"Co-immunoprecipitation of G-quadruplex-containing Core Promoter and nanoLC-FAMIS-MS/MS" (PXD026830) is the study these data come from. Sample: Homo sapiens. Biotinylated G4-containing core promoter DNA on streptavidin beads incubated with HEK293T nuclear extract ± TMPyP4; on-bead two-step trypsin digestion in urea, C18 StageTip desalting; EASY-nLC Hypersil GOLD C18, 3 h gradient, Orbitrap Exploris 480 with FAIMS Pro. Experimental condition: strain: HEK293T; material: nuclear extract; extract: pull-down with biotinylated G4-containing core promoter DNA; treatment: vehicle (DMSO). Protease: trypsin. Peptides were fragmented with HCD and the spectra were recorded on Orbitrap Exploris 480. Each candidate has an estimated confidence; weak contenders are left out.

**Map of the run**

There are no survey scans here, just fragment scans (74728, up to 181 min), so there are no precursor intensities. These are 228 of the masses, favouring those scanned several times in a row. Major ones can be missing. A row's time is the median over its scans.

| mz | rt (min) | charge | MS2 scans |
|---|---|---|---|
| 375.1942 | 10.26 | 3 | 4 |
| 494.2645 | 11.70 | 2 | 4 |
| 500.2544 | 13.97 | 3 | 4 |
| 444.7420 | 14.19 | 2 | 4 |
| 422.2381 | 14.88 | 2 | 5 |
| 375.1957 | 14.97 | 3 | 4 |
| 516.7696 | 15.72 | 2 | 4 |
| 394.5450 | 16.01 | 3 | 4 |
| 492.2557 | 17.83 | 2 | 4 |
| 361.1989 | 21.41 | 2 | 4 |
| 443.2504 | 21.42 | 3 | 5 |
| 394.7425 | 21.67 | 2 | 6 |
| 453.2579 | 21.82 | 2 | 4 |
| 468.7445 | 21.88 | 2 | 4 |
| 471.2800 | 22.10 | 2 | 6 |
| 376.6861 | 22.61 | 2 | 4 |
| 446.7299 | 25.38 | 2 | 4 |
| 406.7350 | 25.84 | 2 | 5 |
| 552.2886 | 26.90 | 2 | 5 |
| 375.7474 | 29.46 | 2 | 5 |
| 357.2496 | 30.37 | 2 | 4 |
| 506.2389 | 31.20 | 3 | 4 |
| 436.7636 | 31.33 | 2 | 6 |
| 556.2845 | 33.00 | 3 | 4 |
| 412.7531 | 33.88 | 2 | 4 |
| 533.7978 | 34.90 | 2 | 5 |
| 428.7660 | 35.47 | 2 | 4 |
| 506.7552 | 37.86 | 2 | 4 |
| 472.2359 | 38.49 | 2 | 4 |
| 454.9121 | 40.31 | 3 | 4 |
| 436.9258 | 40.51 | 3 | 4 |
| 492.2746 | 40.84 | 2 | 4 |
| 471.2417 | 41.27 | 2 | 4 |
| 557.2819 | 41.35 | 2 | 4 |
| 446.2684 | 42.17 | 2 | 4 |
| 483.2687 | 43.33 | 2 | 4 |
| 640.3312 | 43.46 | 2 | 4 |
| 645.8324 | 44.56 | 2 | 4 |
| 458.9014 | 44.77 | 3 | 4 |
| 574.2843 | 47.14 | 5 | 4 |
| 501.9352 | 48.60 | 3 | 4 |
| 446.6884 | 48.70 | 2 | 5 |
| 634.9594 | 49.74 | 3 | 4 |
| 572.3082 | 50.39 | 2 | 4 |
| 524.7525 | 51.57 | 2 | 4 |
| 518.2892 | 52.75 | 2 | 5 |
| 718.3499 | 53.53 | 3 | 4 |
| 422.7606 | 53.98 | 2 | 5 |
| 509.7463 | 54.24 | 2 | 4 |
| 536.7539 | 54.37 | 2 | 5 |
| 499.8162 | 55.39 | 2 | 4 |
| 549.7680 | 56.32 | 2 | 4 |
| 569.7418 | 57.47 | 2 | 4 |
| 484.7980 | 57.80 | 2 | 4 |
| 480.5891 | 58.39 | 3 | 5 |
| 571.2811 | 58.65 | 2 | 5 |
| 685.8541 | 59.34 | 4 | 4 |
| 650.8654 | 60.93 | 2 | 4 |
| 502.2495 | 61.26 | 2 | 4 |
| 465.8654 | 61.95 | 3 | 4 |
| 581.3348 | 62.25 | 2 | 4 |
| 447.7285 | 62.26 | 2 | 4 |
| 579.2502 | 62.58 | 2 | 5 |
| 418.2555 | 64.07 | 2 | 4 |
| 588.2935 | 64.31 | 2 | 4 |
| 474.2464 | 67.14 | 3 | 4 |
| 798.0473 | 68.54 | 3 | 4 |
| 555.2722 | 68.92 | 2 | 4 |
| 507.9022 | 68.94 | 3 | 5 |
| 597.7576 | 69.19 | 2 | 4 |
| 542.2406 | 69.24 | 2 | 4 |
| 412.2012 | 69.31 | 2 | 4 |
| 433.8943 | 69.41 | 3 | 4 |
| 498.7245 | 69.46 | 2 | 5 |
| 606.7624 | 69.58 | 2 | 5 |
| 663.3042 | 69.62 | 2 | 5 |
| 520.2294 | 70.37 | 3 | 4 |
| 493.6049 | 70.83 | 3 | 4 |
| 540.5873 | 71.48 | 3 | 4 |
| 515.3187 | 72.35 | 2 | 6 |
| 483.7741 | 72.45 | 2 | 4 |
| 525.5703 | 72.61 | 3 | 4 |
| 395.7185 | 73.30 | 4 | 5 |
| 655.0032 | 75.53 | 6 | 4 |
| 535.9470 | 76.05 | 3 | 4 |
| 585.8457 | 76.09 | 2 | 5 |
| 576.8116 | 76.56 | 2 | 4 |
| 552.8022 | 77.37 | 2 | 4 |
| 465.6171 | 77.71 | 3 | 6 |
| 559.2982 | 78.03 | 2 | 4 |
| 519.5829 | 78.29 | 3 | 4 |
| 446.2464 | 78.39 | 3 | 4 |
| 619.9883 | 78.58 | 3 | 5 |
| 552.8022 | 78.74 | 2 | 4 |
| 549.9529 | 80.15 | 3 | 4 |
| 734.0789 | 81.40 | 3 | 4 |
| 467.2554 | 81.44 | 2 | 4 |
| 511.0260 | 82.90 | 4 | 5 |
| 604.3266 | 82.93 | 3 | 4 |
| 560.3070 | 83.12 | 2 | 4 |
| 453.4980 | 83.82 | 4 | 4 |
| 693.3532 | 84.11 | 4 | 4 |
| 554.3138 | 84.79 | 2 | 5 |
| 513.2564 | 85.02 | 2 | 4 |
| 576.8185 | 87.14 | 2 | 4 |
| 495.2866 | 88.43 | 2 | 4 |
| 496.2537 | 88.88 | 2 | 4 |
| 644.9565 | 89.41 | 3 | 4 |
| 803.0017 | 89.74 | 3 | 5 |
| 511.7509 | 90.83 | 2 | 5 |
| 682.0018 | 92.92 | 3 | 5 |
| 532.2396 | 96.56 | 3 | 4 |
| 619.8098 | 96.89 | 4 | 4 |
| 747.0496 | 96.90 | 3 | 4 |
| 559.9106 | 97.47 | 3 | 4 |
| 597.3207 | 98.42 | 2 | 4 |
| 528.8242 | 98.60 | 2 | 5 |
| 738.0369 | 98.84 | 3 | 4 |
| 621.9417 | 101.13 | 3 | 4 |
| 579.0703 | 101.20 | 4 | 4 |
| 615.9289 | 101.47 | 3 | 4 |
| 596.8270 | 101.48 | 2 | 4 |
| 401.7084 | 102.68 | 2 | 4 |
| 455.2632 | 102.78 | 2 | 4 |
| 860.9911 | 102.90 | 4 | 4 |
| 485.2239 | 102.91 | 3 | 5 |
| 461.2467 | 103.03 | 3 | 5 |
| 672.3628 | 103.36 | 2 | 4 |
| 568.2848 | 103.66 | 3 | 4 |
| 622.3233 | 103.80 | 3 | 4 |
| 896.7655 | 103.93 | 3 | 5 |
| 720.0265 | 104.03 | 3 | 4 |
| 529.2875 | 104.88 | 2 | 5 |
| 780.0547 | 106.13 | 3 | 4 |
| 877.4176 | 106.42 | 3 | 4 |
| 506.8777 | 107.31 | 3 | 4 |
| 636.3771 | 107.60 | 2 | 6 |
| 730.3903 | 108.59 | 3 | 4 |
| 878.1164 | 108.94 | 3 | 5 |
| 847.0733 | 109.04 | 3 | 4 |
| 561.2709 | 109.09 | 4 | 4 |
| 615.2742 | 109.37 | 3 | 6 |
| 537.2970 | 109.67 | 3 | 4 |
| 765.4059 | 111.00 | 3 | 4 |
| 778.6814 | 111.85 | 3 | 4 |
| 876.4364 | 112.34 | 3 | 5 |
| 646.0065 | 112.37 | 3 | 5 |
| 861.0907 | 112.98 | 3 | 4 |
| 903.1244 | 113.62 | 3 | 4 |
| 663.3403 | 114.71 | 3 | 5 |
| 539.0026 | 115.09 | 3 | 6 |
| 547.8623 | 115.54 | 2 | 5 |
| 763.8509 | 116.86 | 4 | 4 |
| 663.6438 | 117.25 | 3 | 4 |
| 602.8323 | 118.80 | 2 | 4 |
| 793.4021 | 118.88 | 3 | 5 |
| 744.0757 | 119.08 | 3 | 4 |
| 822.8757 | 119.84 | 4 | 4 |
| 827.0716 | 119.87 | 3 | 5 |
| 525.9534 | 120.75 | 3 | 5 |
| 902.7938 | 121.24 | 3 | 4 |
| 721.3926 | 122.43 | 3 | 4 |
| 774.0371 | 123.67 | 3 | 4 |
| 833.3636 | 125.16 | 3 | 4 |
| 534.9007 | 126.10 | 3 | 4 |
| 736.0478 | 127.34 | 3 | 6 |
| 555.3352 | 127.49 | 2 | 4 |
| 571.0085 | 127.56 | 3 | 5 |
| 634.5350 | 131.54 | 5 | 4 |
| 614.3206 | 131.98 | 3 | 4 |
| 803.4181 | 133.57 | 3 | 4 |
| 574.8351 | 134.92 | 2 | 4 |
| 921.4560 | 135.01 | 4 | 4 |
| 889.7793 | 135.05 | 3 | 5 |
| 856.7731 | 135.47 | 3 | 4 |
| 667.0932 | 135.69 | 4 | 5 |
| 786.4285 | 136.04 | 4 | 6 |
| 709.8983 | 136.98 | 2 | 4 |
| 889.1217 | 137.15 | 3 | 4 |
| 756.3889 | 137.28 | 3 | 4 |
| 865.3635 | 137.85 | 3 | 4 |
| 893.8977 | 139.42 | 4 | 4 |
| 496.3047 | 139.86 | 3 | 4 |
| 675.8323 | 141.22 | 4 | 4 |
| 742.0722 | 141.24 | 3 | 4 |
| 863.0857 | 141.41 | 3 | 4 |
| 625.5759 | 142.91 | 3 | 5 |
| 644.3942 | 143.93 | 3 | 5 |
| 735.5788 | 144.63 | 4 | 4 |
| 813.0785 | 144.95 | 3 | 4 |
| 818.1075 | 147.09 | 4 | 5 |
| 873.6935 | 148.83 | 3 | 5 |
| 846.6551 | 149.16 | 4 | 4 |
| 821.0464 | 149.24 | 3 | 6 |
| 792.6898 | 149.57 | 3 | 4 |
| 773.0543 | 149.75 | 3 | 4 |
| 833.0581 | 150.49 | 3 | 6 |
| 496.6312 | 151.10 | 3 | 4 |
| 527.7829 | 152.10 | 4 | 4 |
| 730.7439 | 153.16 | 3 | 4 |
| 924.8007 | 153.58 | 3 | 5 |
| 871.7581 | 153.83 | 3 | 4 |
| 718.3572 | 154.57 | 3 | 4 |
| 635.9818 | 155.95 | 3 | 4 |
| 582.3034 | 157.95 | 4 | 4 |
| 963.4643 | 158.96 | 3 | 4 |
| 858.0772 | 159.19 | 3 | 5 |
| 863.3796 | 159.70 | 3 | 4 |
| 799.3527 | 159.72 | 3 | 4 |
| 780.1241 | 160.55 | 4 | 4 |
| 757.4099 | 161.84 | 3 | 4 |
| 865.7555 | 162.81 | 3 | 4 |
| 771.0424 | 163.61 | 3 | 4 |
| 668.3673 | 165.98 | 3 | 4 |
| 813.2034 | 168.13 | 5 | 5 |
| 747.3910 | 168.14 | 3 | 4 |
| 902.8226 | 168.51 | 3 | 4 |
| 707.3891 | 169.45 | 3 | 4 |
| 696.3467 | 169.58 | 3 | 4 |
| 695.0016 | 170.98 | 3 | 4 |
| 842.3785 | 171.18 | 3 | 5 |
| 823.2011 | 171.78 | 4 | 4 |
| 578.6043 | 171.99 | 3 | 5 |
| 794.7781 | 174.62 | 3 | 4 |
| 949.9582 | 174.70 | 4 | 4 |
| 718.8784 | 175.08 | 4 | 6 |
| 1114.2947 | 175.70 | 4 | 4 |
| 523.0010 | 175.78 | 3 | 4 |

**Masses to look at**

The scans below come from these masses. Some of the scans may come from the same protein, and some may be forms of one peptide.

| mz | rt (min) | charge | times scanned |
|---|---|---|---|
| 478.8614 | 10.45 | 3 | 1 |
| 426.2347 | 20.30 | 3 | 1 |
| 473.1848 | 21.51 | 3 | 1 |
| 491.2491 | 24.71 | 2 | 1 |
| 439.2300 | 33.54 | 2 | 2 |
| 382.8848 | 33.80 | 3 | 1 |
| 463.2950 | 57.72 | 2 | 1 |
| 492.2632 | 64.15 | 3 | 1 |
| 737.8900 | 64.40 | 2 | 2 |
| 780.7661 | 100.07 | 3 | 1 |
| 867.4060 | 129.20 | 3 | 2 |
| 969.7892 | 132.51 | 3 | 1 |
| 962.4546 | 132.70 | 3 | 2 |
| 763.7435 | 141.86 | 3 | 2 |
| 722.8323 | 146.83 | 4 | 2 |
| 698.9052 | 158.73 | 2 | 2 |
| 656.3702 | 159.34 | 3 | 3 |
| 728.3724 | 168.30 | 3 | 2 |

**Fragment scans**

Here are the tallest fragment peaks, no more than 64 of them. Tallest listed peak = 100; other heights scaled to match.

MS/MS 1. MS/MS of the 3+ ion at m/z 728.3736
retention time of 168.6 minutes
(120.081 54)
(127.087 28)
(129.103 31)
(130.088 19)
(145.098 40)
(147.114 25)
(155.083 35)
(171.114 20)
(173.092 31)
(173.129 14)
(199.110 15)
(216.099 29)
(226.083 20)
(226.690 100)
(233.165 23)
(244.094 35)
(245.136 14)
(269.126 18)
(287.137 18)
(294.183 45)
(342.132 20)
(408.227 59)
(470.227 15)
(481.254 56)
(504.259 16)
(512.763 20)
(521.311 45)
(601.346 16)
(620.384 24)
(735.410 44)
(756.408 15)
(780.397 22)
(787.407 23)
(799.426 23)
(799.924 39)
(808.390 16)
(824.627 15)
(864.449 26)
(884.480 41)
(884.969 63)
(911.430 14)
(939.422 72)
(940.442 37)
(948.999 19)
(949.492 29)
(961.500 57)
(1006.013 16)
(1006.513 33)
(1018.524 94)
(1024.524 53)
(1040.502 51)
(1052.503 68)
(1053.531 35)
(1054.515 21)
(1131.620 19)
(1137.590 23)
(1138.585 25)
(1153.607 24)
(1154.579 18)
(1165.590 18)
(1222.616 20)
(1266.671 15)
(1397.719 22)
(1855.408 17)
First choice: no confident match

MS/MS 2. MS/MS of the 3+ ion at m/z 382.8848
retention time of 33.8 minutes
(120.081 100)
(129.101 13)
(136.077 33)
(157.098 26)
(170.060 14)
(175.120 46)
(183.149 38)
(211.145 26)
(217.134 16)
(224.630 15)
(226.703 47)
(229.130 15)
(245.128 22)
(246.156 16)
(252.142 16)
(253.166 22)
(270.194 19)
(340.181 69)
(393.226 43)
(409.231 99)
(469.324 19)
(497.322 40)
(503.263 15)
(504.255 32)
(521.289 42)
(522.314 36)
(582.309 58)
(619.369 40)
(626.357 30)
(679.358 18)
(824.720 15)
First choice: LRNLEQFAR [0.99]
Assigned peaks: 175.120 is y1, 246.156 is y2, 393.226 is y3, 521.289 is y4, 270.194 is b2, 497.322 is b4, 626.357 is b5, 229.130 is y2-NH3, 504.255 is y4-NH3, 253.166 is b2-NH3, 469.324 is a4, 120.081 is Imm-F

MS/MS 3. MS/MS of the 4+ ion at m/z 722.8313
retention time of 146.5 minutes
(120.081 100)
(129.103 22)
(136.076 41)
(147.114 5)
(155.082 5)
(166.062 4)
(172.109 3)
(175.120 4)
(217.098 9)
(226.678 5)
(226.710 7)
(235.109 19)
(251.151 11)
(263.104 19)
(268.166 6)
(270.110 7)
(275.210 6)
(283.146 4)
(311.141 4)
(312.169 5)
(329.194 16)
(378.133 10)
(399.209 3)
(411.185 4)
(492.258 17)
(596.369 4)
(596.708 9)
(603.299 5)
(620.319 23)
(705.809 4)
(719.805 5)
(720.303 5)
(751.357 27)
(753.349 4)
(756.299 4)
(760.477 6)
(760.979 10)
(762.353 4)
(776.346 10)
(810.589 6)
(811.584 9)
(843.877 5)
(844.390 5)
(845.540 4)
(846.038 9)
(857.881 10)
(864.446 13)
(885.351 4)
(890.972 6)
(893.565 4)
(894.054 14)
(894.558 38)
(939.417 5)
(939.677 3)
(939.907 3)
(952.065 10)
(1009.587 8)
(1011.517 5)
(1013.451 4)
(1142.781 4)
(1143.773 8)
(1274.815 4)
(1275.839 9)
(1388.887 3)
First choice: IHC[Carbamidomethyl]ETDEKDFYLYYFLMQYPGR [0.99]
Assigned peaks: 175.120 is y1, 329.194 is y3, 492.258 is y4, 620.319 is y5, 751.357 is y6, 864.446 is y7, 1011.517 is y8, 251.151 is b2, 411.185 is b3, 756.299 is b6, 885.351 is b7, 1013.451 is b8, 719.805 is b11 2+, 776.346 is b12 2+, 857.881 is b13 2+, 939.417 is b14 2+, 312.169 is y3-NH3, 603.299 is y5-NH3, 155.082 is PG internal, 235.109 is DF-CO internal, 263.104 is DF internal, 283.146 is FY-CO internal, 311.141 is FY internal, 120.081 is Imm-F, 136.076 is Imm-Y, 720.303 is b11 2+ 13C

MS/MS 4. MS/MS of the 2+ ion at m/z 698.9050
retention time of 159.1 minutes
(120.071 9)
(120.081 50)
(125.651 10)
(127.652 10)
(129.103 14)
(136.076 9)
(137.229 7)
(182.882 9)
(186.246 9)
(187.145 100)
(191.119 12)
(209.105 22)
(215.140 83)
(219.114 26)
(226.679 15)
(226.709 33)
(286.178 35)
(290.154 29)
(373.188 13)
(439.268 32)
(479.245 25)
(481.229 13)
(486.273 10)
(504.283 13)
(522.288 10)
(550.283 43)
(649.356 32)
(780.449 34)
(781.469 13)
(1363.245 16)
First choice: TLAFAIPMIHAVL [0.90]
Assigned peaks: 439.268 is y4, 780.449 is y7, 215.140 is b2, 286.178 is b3, 504.283 is b5, 486.273 is b5-H2O, 187.145 is a2, 191.119 is AF-CO internal, 209.105 is HA internal, 219.114 is AF internal, 290.154 is AFA internal, 479.245 is PMIH internal, 550.283 is PMIHA internal, 649.356 is PMIHAV internal, 120.081 is Imm-F

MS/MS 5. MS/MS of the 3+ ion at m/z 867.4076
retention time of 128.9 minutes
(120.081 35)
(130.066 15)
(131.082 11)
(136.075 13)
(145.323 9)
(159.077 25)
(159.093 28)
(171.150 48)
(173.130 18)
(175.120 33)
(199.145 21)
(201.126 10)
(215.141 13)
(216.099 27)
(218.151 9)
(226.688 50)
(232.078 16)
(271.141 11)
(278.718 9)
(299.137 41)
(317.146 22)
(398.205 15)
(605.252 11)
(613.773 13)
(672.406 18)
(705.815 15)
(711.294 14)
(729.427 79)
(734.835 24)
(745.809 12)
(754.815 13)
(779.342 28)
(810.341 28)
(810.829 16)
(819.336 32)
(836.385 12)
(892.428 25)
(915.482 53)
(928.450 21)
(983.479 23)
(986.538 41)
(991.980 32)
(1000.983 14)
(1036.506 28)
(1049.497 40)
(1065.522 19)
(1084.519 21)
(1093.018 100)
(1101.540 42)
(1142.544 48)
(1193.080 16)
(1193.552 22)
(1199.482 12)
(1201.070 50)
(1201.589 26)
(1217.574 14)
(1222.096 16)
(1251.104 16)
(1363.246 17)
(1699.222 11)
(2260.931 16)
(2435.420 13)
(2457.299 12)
First choice: TGGTVSDQALLFGDDDAGEGPSSLIR with a sodium ion in place of a proton (+21.982 Da); the site is not settled [0.90]
Assigned peaks: 175.120 is y1, 672.406 is y6, 729.427 is y7, 915.482 is y9, 986.538 is y10, 1101.540 is y11, 705.815 is y14 2+, 779.342 is y15 2+, 892.428 is y17 2+, 991.980 is y19 2+, 1049.497 is y20 2+, 1093.018 is y21 2+, 1142.544 is y22 2+, 1193.080 is y23 2+, 159.077 is b2, 216.099 is b3, 317.146 is b4, 1084.519 is y11-NH3, 983.479 is y19-NH3 2+, 299.137 is b4-H2O, 398.205 is b5-H2O, 131.082 is a2, 173.130 is TV-CO internal, 201.126 is TV internal, 120.081 is Imm-F

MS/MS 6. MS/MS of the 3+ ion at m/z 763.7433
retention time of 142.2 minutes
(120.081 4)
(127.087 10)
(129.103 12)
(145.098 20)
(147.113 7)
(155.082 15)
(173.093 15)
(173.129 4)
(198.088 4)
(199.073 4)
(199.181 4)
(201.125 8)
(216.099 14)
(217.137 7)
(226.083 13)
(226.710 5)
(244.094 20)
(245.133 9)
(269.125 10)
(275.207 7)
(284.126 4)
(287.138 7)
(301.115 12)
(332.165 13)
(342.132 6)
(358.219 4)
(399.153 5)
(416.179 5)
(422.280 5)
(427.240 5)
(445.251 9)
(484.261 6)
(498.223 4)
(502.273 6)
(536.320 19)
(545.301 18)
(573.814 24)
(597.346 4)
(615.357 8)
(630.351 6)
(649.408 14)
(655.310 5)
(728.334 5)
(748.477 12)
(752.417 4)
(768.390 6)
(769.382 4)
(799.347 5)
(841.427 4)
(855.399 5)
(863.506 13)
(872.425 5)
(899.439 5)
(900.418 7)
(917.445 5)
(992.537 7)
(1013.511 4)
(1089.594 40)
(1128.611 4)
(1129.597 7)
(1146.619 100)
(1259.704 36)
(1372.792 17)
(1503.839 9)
First choice: ATNEGLSLMLIGPEDVINFKK [0.99]
Assigned peaks: 147.113 is y1, 275.207 is y2, 422.280 is y3, 536.320 is y4, 649.408 is y5, 748.477 is y6, 863.506 is y7, 992.537 is y8, 1089.594 is y9, 545.301 is y9 2+, 1146.619 is y10, 573.814 is y10 2+, 1259.704 is y11, 630.351 is y11 2+, 1372.792 is y12, 1503.839 is y13, 752.417 is y13 2+, 173.093 is b2, 287.138 is b3, 416.179 is b4, 917.445 is b9, 129.103 is y1-H2O, 1128.611 is y10-H2O, 1129.597 is y10-NH3, 155.082 is b2-H2O, 269.125 is b3-H2O, 399.153 is b4-NH3, 655.310 is b7-H2O, 768.390 is b8-H2O, 769.382 is b8-NH3, 899.439 is b9-H2O, 900.418 is b9-NH3, 1013.511 is b10-NH3, 145.098 is a2, 173.129 is LS-CO internal, 198.088 is TN-H2O internal, 201.125 is LS internal, 216.099 is TN internal, 217.137 is LM-CO internal, 226.083 is NE-H2O internal, 244.094 is NE internal, 245.133 is LM internal, 284.126 is GPE internal, 301.115 is NEG internal, 332.165 is SLM internal, 342.132 is PED internal, 358.219 is LML internal, 445.251 is LSLM internal, 120.081 is Imm-F

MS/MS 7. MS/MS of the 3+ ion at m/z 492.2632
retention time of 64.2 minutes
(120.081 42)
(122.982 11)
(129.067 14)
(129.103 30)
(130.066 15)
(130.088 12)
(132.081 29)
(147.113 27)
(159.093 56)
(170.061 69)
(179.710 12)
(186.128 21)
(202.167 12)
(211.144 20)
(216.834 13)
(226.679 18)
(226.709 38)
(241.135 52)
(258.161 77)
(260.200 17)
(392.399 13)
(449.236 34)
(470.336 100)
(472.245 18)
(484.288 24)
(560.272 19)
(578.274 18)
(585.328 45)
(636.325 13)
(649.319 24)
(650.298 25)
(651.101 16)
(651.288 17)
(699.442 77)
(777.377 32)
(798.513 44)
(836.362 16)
First choice: DKLDILGAAETGSGK [0.99]
Assigned peaks: 147.113 is y1, 449.236 is y5, 578.274 is y6, 649.319 is y7, 777.377 is y9, 472.245 is b4, 585.328 is b5, 636.325 is b13 2+, 129.103 is y1-H2O, 130.088 is y1-NH3, 560.272 is y6-H2O

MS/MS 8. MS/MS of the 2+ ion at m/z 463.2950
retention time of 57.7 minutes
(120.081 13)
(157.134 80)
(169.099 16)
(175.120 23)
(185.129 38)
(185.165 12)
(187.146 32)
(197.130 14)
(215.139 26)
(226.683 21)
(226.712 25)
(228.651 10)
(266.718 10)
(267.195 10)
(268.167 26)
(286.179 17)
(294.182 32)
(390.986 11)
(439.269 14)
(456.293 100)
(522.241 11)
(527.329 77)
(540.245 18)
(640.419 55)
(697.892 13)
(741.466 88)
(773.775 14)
First choice: ALTLAPAIR [0.99]
Assigned peaks: 175.120 is y1, 456.293 is y4, 228.651 is y4 2+, 527.329 is y5, 640.419 is y6, 741.466 is y7, 185.129 is b2, 286.179 is b3, 439.269 is y4-NH3, 268.167 is b3-H2O, 157.134 is a2, 169.099 is AP internal, 187.146 is LT-CO internal, 197.130 is LT-H2O internal, 215.139 is LT internal

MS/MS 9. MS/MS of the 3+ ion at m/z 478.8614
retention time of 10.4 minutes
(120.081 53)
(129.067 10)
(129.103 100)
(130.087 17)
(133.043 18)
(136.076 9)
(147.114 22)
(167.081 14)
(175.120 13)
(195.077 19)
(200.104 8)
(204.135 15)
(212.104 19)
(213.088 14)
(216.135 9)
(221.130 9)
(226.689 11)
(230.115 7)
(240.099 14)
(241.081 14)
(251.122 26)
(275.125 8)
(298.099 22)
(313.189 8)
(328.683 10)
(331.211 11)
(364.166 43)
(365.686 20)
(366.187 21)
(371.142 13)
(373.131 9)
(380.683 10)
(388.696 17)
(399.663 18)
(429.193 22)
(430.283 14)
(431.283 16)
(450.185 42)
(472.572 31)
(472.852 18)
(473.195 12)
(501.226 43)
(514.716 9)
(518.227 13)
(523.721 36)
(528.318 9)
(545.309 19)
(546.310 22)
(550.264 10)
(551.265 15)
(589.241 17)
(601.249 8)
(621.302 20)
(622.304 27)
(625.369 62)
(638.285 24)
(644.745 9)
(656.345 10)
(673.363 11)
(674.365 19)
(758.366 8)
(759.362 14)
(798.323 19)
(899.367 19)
First choice: QEMFTC[Carbamidomethyl]HHC[Carbamidomethyl]GK [0.99]
Assigned peaks: 147.114 is y1, 204.135 is y2, 364.166 is y3, 501.226 is y4, 638.285 is y5, 798.323 is y6, 399.663 is y6 2+, 899.367 is y7, 450.185 is y7 2+, 523.721 is y8 2+, 589.241 is y9 2+, 644.745 is b10 2+, 129.103 is y1-H2O, 130.087 is y1-NH3, 514.716 is y8-H2O 2+, 240.099 is b2-H2O, 241.081 is b2-NH3, 371.142 is b3-H2O, 230.115 is a2, 473.195 is precursor-NH3 3+, 120.081 is Imm-F, 133.043 is Imm-C(cam)
Likely interfering peptide: YRTEAHQDVVGR/3 at m/z 477.58, with 175.120 is y1, 331.211 is y3, 545.309 is y5, 550.264 is b4, 621.302 is b5, 673.363 is y6, 758.366 is b6

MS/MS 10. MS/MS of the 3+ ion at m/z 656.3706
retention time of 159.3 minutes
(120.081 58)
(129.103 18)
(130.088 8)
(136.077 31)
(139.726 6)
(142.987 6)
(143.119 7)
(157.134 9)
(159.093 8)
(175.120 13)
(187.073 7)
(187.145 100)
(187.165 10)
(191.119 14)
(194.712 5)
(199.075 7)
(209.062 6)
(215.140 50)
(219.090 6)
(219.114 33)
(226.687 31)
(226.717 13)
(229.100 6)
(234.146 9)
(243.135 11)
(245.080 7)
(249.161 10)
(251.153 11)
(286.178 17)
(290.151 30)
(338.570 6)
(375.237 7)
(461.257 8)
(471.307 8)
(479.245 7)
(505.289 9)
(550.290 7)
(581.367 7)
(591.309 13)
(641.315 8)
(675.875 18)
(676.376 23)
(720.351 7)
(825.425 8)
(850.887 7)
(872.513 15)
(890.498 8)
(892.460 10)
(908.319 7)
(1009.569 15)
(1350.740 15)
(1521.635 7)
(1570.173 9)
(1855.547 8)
Compared with scan 4, the neutral mass is about 570.29 Da heavier. The peaks in common include scan 4's b2 and b3. Shifted by that mass: that scan's y4 to 1009.569 (y8 here), y7 to 1350.740 (y11 here).
First choice: TLAFAIPMIHAVLQWQK [0.90]
Assigned peaks: 461.257 is y3, 872.513 is y7, 1009.569 is y8, 505.289 is y8 2+, 1350.740 is y11, 675.875 is y11 2+, 215.140 is b2, 286.178 is b3, 129.103 is y1-H2O, 130.088 is y1-NH3, 187.145 is a2, 191.119 is AF-CO internal, 219.114 is AF internal, 251.153 is IH internal, 290.151 is AFA internal, 479.245 is PMIH internal, 120.081 is Imm-F, 159.093 is Imm-W, 676.376 is y11 2+ 13C

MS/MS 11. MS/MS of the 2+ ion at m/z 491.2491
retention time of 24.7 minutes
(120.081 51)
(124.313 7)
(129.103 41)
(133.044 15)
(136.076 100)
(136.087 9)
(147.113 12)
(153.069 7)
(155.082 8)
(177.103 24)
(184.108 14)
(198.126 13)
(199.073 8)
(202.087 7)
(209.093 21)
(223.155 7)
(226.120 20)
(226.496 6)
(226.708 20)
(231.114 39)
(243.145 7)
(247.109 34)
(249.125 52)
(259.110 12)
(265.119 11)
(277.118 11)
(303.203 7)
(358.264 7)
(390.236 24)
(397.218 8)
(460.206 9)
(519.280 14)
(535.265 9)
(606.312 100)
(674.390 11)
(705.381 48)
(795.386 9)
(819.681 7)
First choice: EFVSESGVK [0.99]
Assigned peaks: 147.113 is y1, 303.203 is y3, 390.236 is y4, 519.280 is y5, 606.312 is y6, 705.381 is y7, 277.118 is b2, 129.103 is y1-H2O, 259.110 is b2-H2O, 249.125 is a2, 120.081 is Imm-F

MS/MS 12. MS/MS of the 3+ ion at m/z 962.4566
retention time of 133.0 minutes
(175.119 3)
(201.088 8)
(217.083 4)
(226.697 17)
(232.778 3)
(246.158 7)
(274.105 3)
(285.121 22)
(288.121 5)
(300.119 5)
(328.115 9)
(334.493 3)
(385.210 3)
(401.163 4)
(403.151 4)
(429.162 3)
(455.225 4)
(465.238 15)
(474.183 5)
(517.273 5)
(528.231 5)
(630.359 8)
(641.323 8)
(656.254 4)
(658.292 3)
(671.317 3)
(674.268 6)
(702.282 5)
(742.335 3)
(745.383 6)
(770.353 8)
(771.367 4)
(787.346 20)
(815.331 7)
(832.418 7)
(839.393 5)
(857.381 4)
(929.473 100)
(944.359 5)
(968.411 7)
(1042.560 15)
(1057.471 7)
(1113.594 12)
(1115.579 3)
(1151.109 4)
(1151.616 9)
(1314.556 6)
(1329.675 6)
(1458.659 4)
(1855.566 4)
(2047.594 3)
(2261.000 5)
First choice: AEAESDALPDDTVIESEALPSDIAAEAR [0.99]
Assigned peaks: 175.119 is y1, 246.158 is y2, 517.273 is y5, 630.359 is y6, 745.383 is y7, 832.418 is y8, 929.473 is y9, 465.238 is y9 2+, 1042.560 is y10, 1113.594 is y11, 1329.675 is y13, 201.088 is b2, 401.163 is b4, 674.268 is b7, 787.346 is b8, 1314.556 is b13, 656.254 is b7-H2O, 217.083 is ES internal, 274.105 is SDA internal, 288.121 is AES internal, 300.119 is PSD internal, 328.115 is PDD internal, 385.210 is IAAE internal, 429.162 is PDDT internal, 528.231 is PDDTV internal

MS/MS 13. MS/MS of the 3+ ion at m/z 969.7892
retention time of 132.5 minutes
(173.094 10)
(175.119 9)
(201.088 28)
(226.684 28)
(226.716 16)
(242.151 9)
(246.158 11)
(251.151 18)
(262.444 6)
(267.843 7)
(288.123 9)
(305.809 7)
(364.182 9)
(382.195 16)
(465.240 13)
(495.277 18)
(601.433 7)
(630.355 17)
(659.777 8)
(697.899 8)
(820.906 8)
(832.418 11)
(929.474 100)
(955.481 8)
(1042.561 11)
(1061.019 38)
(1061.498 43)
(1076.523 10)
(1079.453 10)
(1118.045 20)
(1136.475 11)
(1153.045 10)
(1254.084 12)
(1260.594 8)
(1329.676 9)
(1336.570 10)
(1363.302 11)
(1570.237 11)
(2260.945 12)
First choice: AEAESDALPDDTVIESEALPSDIAAEAR, carrying a sodium ion in place of a proton (+21.982 Da) at an undetermined site [0.40]; alternatively another sequence or form [0.60]
Assigned peaks: 175.119 is y1, 246.158 is y2, 630.355 is y6, 832.418 is y8, 929.474 is y9, 465.240 is y9 2+, 1042.561 is y10, 1329.676 is y13, 1061.019 is y20 2+, 1153.045 is y22 2+, 1254.084 is y24 2+, 201.088 is b2, 1336.570 is b13, 173.094 is a2

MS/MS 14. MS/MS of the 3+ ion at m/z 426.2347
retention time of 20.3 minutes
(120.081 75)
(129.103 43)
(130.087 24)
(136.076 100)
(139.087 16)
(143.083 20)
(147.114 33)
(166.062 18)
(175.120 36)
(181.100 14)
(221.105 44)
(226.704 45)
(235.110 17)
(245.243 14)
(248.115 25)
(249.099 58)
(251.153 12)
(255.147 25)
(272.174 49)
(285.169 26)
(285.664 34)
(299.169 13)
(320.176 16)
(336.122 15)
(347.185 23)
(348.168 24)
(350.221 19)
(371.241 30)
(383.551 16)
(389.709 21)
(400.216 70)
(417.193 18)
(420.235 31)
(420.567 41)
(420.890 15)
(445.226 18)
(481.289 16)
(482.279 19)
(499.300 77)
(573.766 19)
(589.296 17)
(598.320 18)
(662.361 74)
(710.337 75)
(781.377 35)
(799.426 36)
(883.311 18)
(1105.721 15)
First choice: QHVIHYQVPR [0.99]
Assigned peaks: 175.120 is y1, 272.174 is y2, 371.241 is y3, 499.300 is y4, 662.361 is y5, 799.426 is y6, 400.216 is y6 2+, 383.551 is y9 3+, 389.709 is b6 2+, 255.147 is y2-NH3, 481.289 is y4-H2O, 482.279 is y4-NH3, 248.115 is b2-H2O, 249.099 is b2-NH3, 347.185 is b3-H2O, 348.168 is b3-NH3, 598.320 is b5-NH3, 299.169 is b5-H2O 2+, 445.226 is b7-NH3 2+, 420.235 is precursor-H2O 3+, 420.567 is precursor-NH3 3+, 251.153 is IH internal, 350.221 is HVI internal, 136.076 is Imm-Y

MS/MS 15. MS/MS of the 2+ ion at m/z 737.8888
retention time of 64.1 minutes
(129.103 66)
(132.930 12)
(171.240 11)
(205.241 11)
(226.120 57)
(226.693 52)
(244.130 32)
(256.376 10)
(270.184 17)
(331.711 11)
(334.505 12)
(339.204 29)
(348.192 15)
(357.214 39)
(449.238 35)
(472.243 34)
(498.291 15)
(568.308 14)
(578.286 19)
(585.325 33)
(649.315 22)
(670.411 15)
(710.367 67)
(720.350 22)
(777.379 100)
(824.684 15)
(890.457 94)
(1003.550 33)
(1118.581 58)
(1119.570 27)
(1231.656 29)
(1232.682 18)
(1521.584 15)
Same neutral mass as scan 7, in a different charge state and at about the same time. Recurring here: scan 7's b4, b5, y5, y6, y7 and y9.
First choice: DKLDILGAAETGSGK [0.99]
Assigned peaks: 348.192 is y4, 449.238 is y5, 578.286 is y6, 649.315 is y7, 720.350 is y8, 777.379 is y9, 890.457 is y10, 1003.550 is y11, 1118.581 is y12, 1231.656 is y13, 244.130 is b2, 357.214 is b3, 472.243 is b4, 585.325 is b5, 129.103 is y1-H2O, 226.120 is b2-H2O, 339.204 is b3-H2O, 568.308 is b5-NH3

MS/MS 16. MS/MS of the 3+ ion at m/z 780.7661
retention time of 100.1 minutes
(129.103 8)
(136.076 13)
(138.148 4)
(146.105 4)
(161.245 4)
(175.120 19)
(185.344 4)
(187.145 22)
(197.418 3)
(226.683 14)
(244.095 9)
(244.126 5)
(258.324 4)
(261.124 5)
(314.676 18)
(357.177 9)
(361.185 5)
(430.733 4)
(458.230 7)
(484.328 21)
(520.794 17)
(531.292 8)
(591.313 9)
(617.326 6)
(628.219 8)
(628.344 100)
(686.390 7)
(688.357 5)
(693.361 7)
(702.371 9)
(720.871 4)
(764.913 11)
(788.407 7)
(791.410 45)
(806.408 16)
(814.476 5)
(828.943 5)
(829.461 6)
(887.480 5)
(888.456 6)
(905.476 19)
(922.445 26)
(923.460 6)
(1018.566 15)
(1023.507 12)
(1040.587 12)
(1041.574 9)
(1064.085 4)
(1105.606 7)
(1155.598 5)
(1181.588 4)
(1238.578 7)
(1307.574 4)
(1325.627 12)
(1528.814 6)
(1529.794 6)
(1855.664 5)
First choice: TINEILKPYIDPEKSDPVIR [0.90]
Assigned peaks: 175.120 is y1, 484.328 is y4, 686.390 is y6, 814.476 is y7, 1040.587 is y9, 520.794 is y9 2+, 1155.598 is y10, 1528.814 is y13, 764.913 is y13 2+, 828.943 is y14 2+, 458.230 is b4, 187.145 is a2, 357.177 is INE internal, 136.076 is Imm-Y

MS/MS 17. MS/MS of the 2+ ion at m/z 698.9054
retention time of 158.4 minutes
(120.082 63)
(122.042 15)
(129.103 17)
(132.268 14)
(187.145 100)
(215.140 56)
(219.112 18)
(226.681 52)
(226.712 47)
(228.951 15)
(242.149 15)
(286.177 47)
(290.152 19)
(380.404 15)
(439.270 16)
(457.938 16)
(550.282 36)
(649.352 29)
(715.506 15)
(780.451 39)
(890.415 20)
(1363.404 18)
Same precursor as scan 4. Shared peaks include scan 4's b2, b3, y4 and y7.
First choice: TLAFAIPMIHAVL [0.80]; alternatively another sequence or form [0.20]
Assigned peaks: 439.270 is y4, 780.451 is y7, 215.140 is b2, 286.177 is b3, 187.145 is a2, 219.112 is AF internal, 290.152 is AFA internal, 550.282 is PMIHA internal, 649.352 is PMIHAV internal, 120.082 is Imm-F

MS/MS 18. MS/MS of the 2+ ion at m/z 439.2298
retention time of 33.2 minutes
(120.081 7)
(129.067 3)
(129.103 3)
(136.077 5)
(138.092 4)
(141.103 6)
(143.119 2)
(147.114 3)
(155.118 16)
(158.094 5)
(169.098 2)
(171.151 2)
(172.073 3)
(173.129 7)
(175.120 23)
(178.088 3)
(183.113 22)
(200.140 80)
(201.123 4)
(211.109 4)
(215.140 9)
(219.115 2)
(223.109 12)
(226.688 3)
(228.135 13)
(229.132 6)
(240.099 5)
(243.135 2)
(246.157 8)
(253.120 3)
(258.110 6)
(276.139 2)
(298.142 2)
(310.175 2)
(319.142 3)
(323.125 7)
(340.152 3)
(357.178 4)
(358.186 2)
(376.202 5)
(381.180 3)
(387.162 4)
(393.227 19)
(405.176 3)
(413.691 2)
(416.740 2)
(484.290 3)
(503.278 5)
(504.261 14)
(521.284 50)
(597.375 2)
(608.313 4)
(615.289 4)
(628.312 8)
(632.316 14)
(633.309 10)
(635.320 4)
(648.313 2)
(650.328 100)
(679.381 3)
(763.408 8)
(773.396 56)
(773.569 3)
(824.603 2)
Relative to scan 2, this peptide measures about 269.19 Da lighter. Recurring here: that scan's y1, y2, y3 and y4. Moved by the same mass: that scan's b4 to 228.135 (b2 here), b5 to 357.178 (b3 here).
First choice: NLEQFAR [0.99]
Assigned peaks: 175.120 is y1, 246.157 is y2, 393.227 is y3, 521.284 is y4, 650.328 is y5, 763.408 is y6, 228.135 is b2, 357.178 is b3, 158.094 is y1-NH3, 229.132 is y2-NH3, 376.202 is y3-NH3, 503.278 is y4-H2O, 504.261 is y4-NH3, 211.109 is b2-NH3, 340.152 is b3-NH3, 200.140 is a2, 215.140 is LE-CO internal, 219.115 is FA internal, 240.099 is EQ-H2O internal, 243.135 is LE internal, 258.110 is EQ internal, 405.176 is EQF internal, 120.081 is Imm-F

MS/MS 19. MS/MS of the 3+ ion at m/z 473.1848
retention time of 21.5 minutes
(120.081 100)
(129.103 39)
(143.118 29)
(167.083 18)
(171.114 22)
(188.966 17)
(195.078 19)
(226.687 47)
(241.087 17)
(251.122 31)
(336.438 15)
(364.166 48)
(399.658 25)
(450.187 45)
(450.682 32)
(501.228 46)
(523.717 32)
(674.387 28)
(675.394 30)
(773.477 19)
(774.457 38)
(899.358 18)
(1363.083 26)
Compared with scan 9, this peptide measures about 17.03 Da lighter. Shared peaks include that scan's y3, y4, y6 2+, y7, y7 2+ and y8 2+.
First choice: [Gln->pyro-Glu]-QEMFTC[Carbamidomethyl]HHC[Carbamidomethyl]GK [0.99]
Assigned peaks: 364.166 is y3, 501.228 is y4, 399.658 is y6 2+, 899.358 is y7, 450.187 is y7 2+, 523.717 is y8 2+, 241.087 is b2, 129.103 is y1-H2O, 120.081 is Imm-F

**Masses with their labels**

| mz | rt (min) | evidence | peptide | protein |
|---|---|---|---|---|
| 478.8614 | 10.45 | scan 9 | QEMFTC[Carbamidomethyl]HHC[Carbamidomethyl]GK | ZNF512 |
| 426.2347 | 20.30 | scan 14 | QHVIHYQVPR | DDX24 |
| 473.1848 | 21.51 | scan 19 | [Gln->pyro-Glu]-QEMFTC[Carbamidomethyl]HHC[Carbamidomethyl]GK | ZNF512 |
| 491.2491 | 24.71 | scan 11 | EFVSESGVK | ZNF512 |
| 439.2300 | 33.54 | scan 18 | NLEQFAR | DDX24 |
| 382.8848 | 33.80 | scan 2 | LRNLEQFAR | DDX24 |
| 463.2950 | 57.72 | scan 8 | ALTLAPAIR | DDX24 |
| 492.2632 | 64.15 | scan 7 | DKLDILGAAETGSGK | DDX24 |
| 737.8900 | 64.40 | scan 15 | DKLDILGAAETGSGK | DDX24 |
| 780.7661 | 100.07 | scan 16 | TINEILKPYIDPEKSDPVIR | ZNHIT6 |
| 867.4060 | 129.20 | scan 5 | TGGTVSDQALLFGDDDAGEGPSSLIR with a sodium ion in place of a proton (+21.982 Da); the site is not settled | DDX24 |
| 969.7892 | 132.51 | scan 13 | AEAESDALPDDTVIESEALPSDIAAEAR with a sodium ion in place of a proton (+21.982 Da) (unlocalised) (only a guess) | DDX24, if the peptide is right |
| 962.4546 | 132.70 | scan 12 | AEAESDALPDDTVIESEALPSDIAAEAR | DDX24 |
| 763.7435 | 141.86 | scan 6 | ATNEGLSLMLIGPEDVINFKK | DDX24 |
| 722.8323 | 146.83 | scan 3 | IHC[Carbamidomethyl]ETDEKDFYLYYFLMQYPGR | DDX24 |
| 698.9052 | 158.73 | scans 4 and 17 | TLAFAIPMIHAVL | DDX24 |
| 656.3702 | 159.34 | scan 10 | TLAFAIPMIHAVLQWQK | DDX24 |
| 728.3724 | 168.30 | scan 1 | no label | - |

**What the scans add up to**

- Scans 2, 3, 4, 5, 6, 7, 8, 10, 12, 14, 15 and 18: 11 peptides of ATP-dependent RNA helicase DDX24 (DDX24, Q9GZR7). These scans cover residues 220-260, 291-318, 321-346, 568-589, 627-635, 657-666 and 681-701 of its 859 residues. Scans 13 and 17 may belong here too.
- Scans 9, 11 and 19: 2 peptides of Zinc finger protein 512 (ZNF512, Q96ME7). These scans cover residues 194-204 and 448-456 of its 567 residues.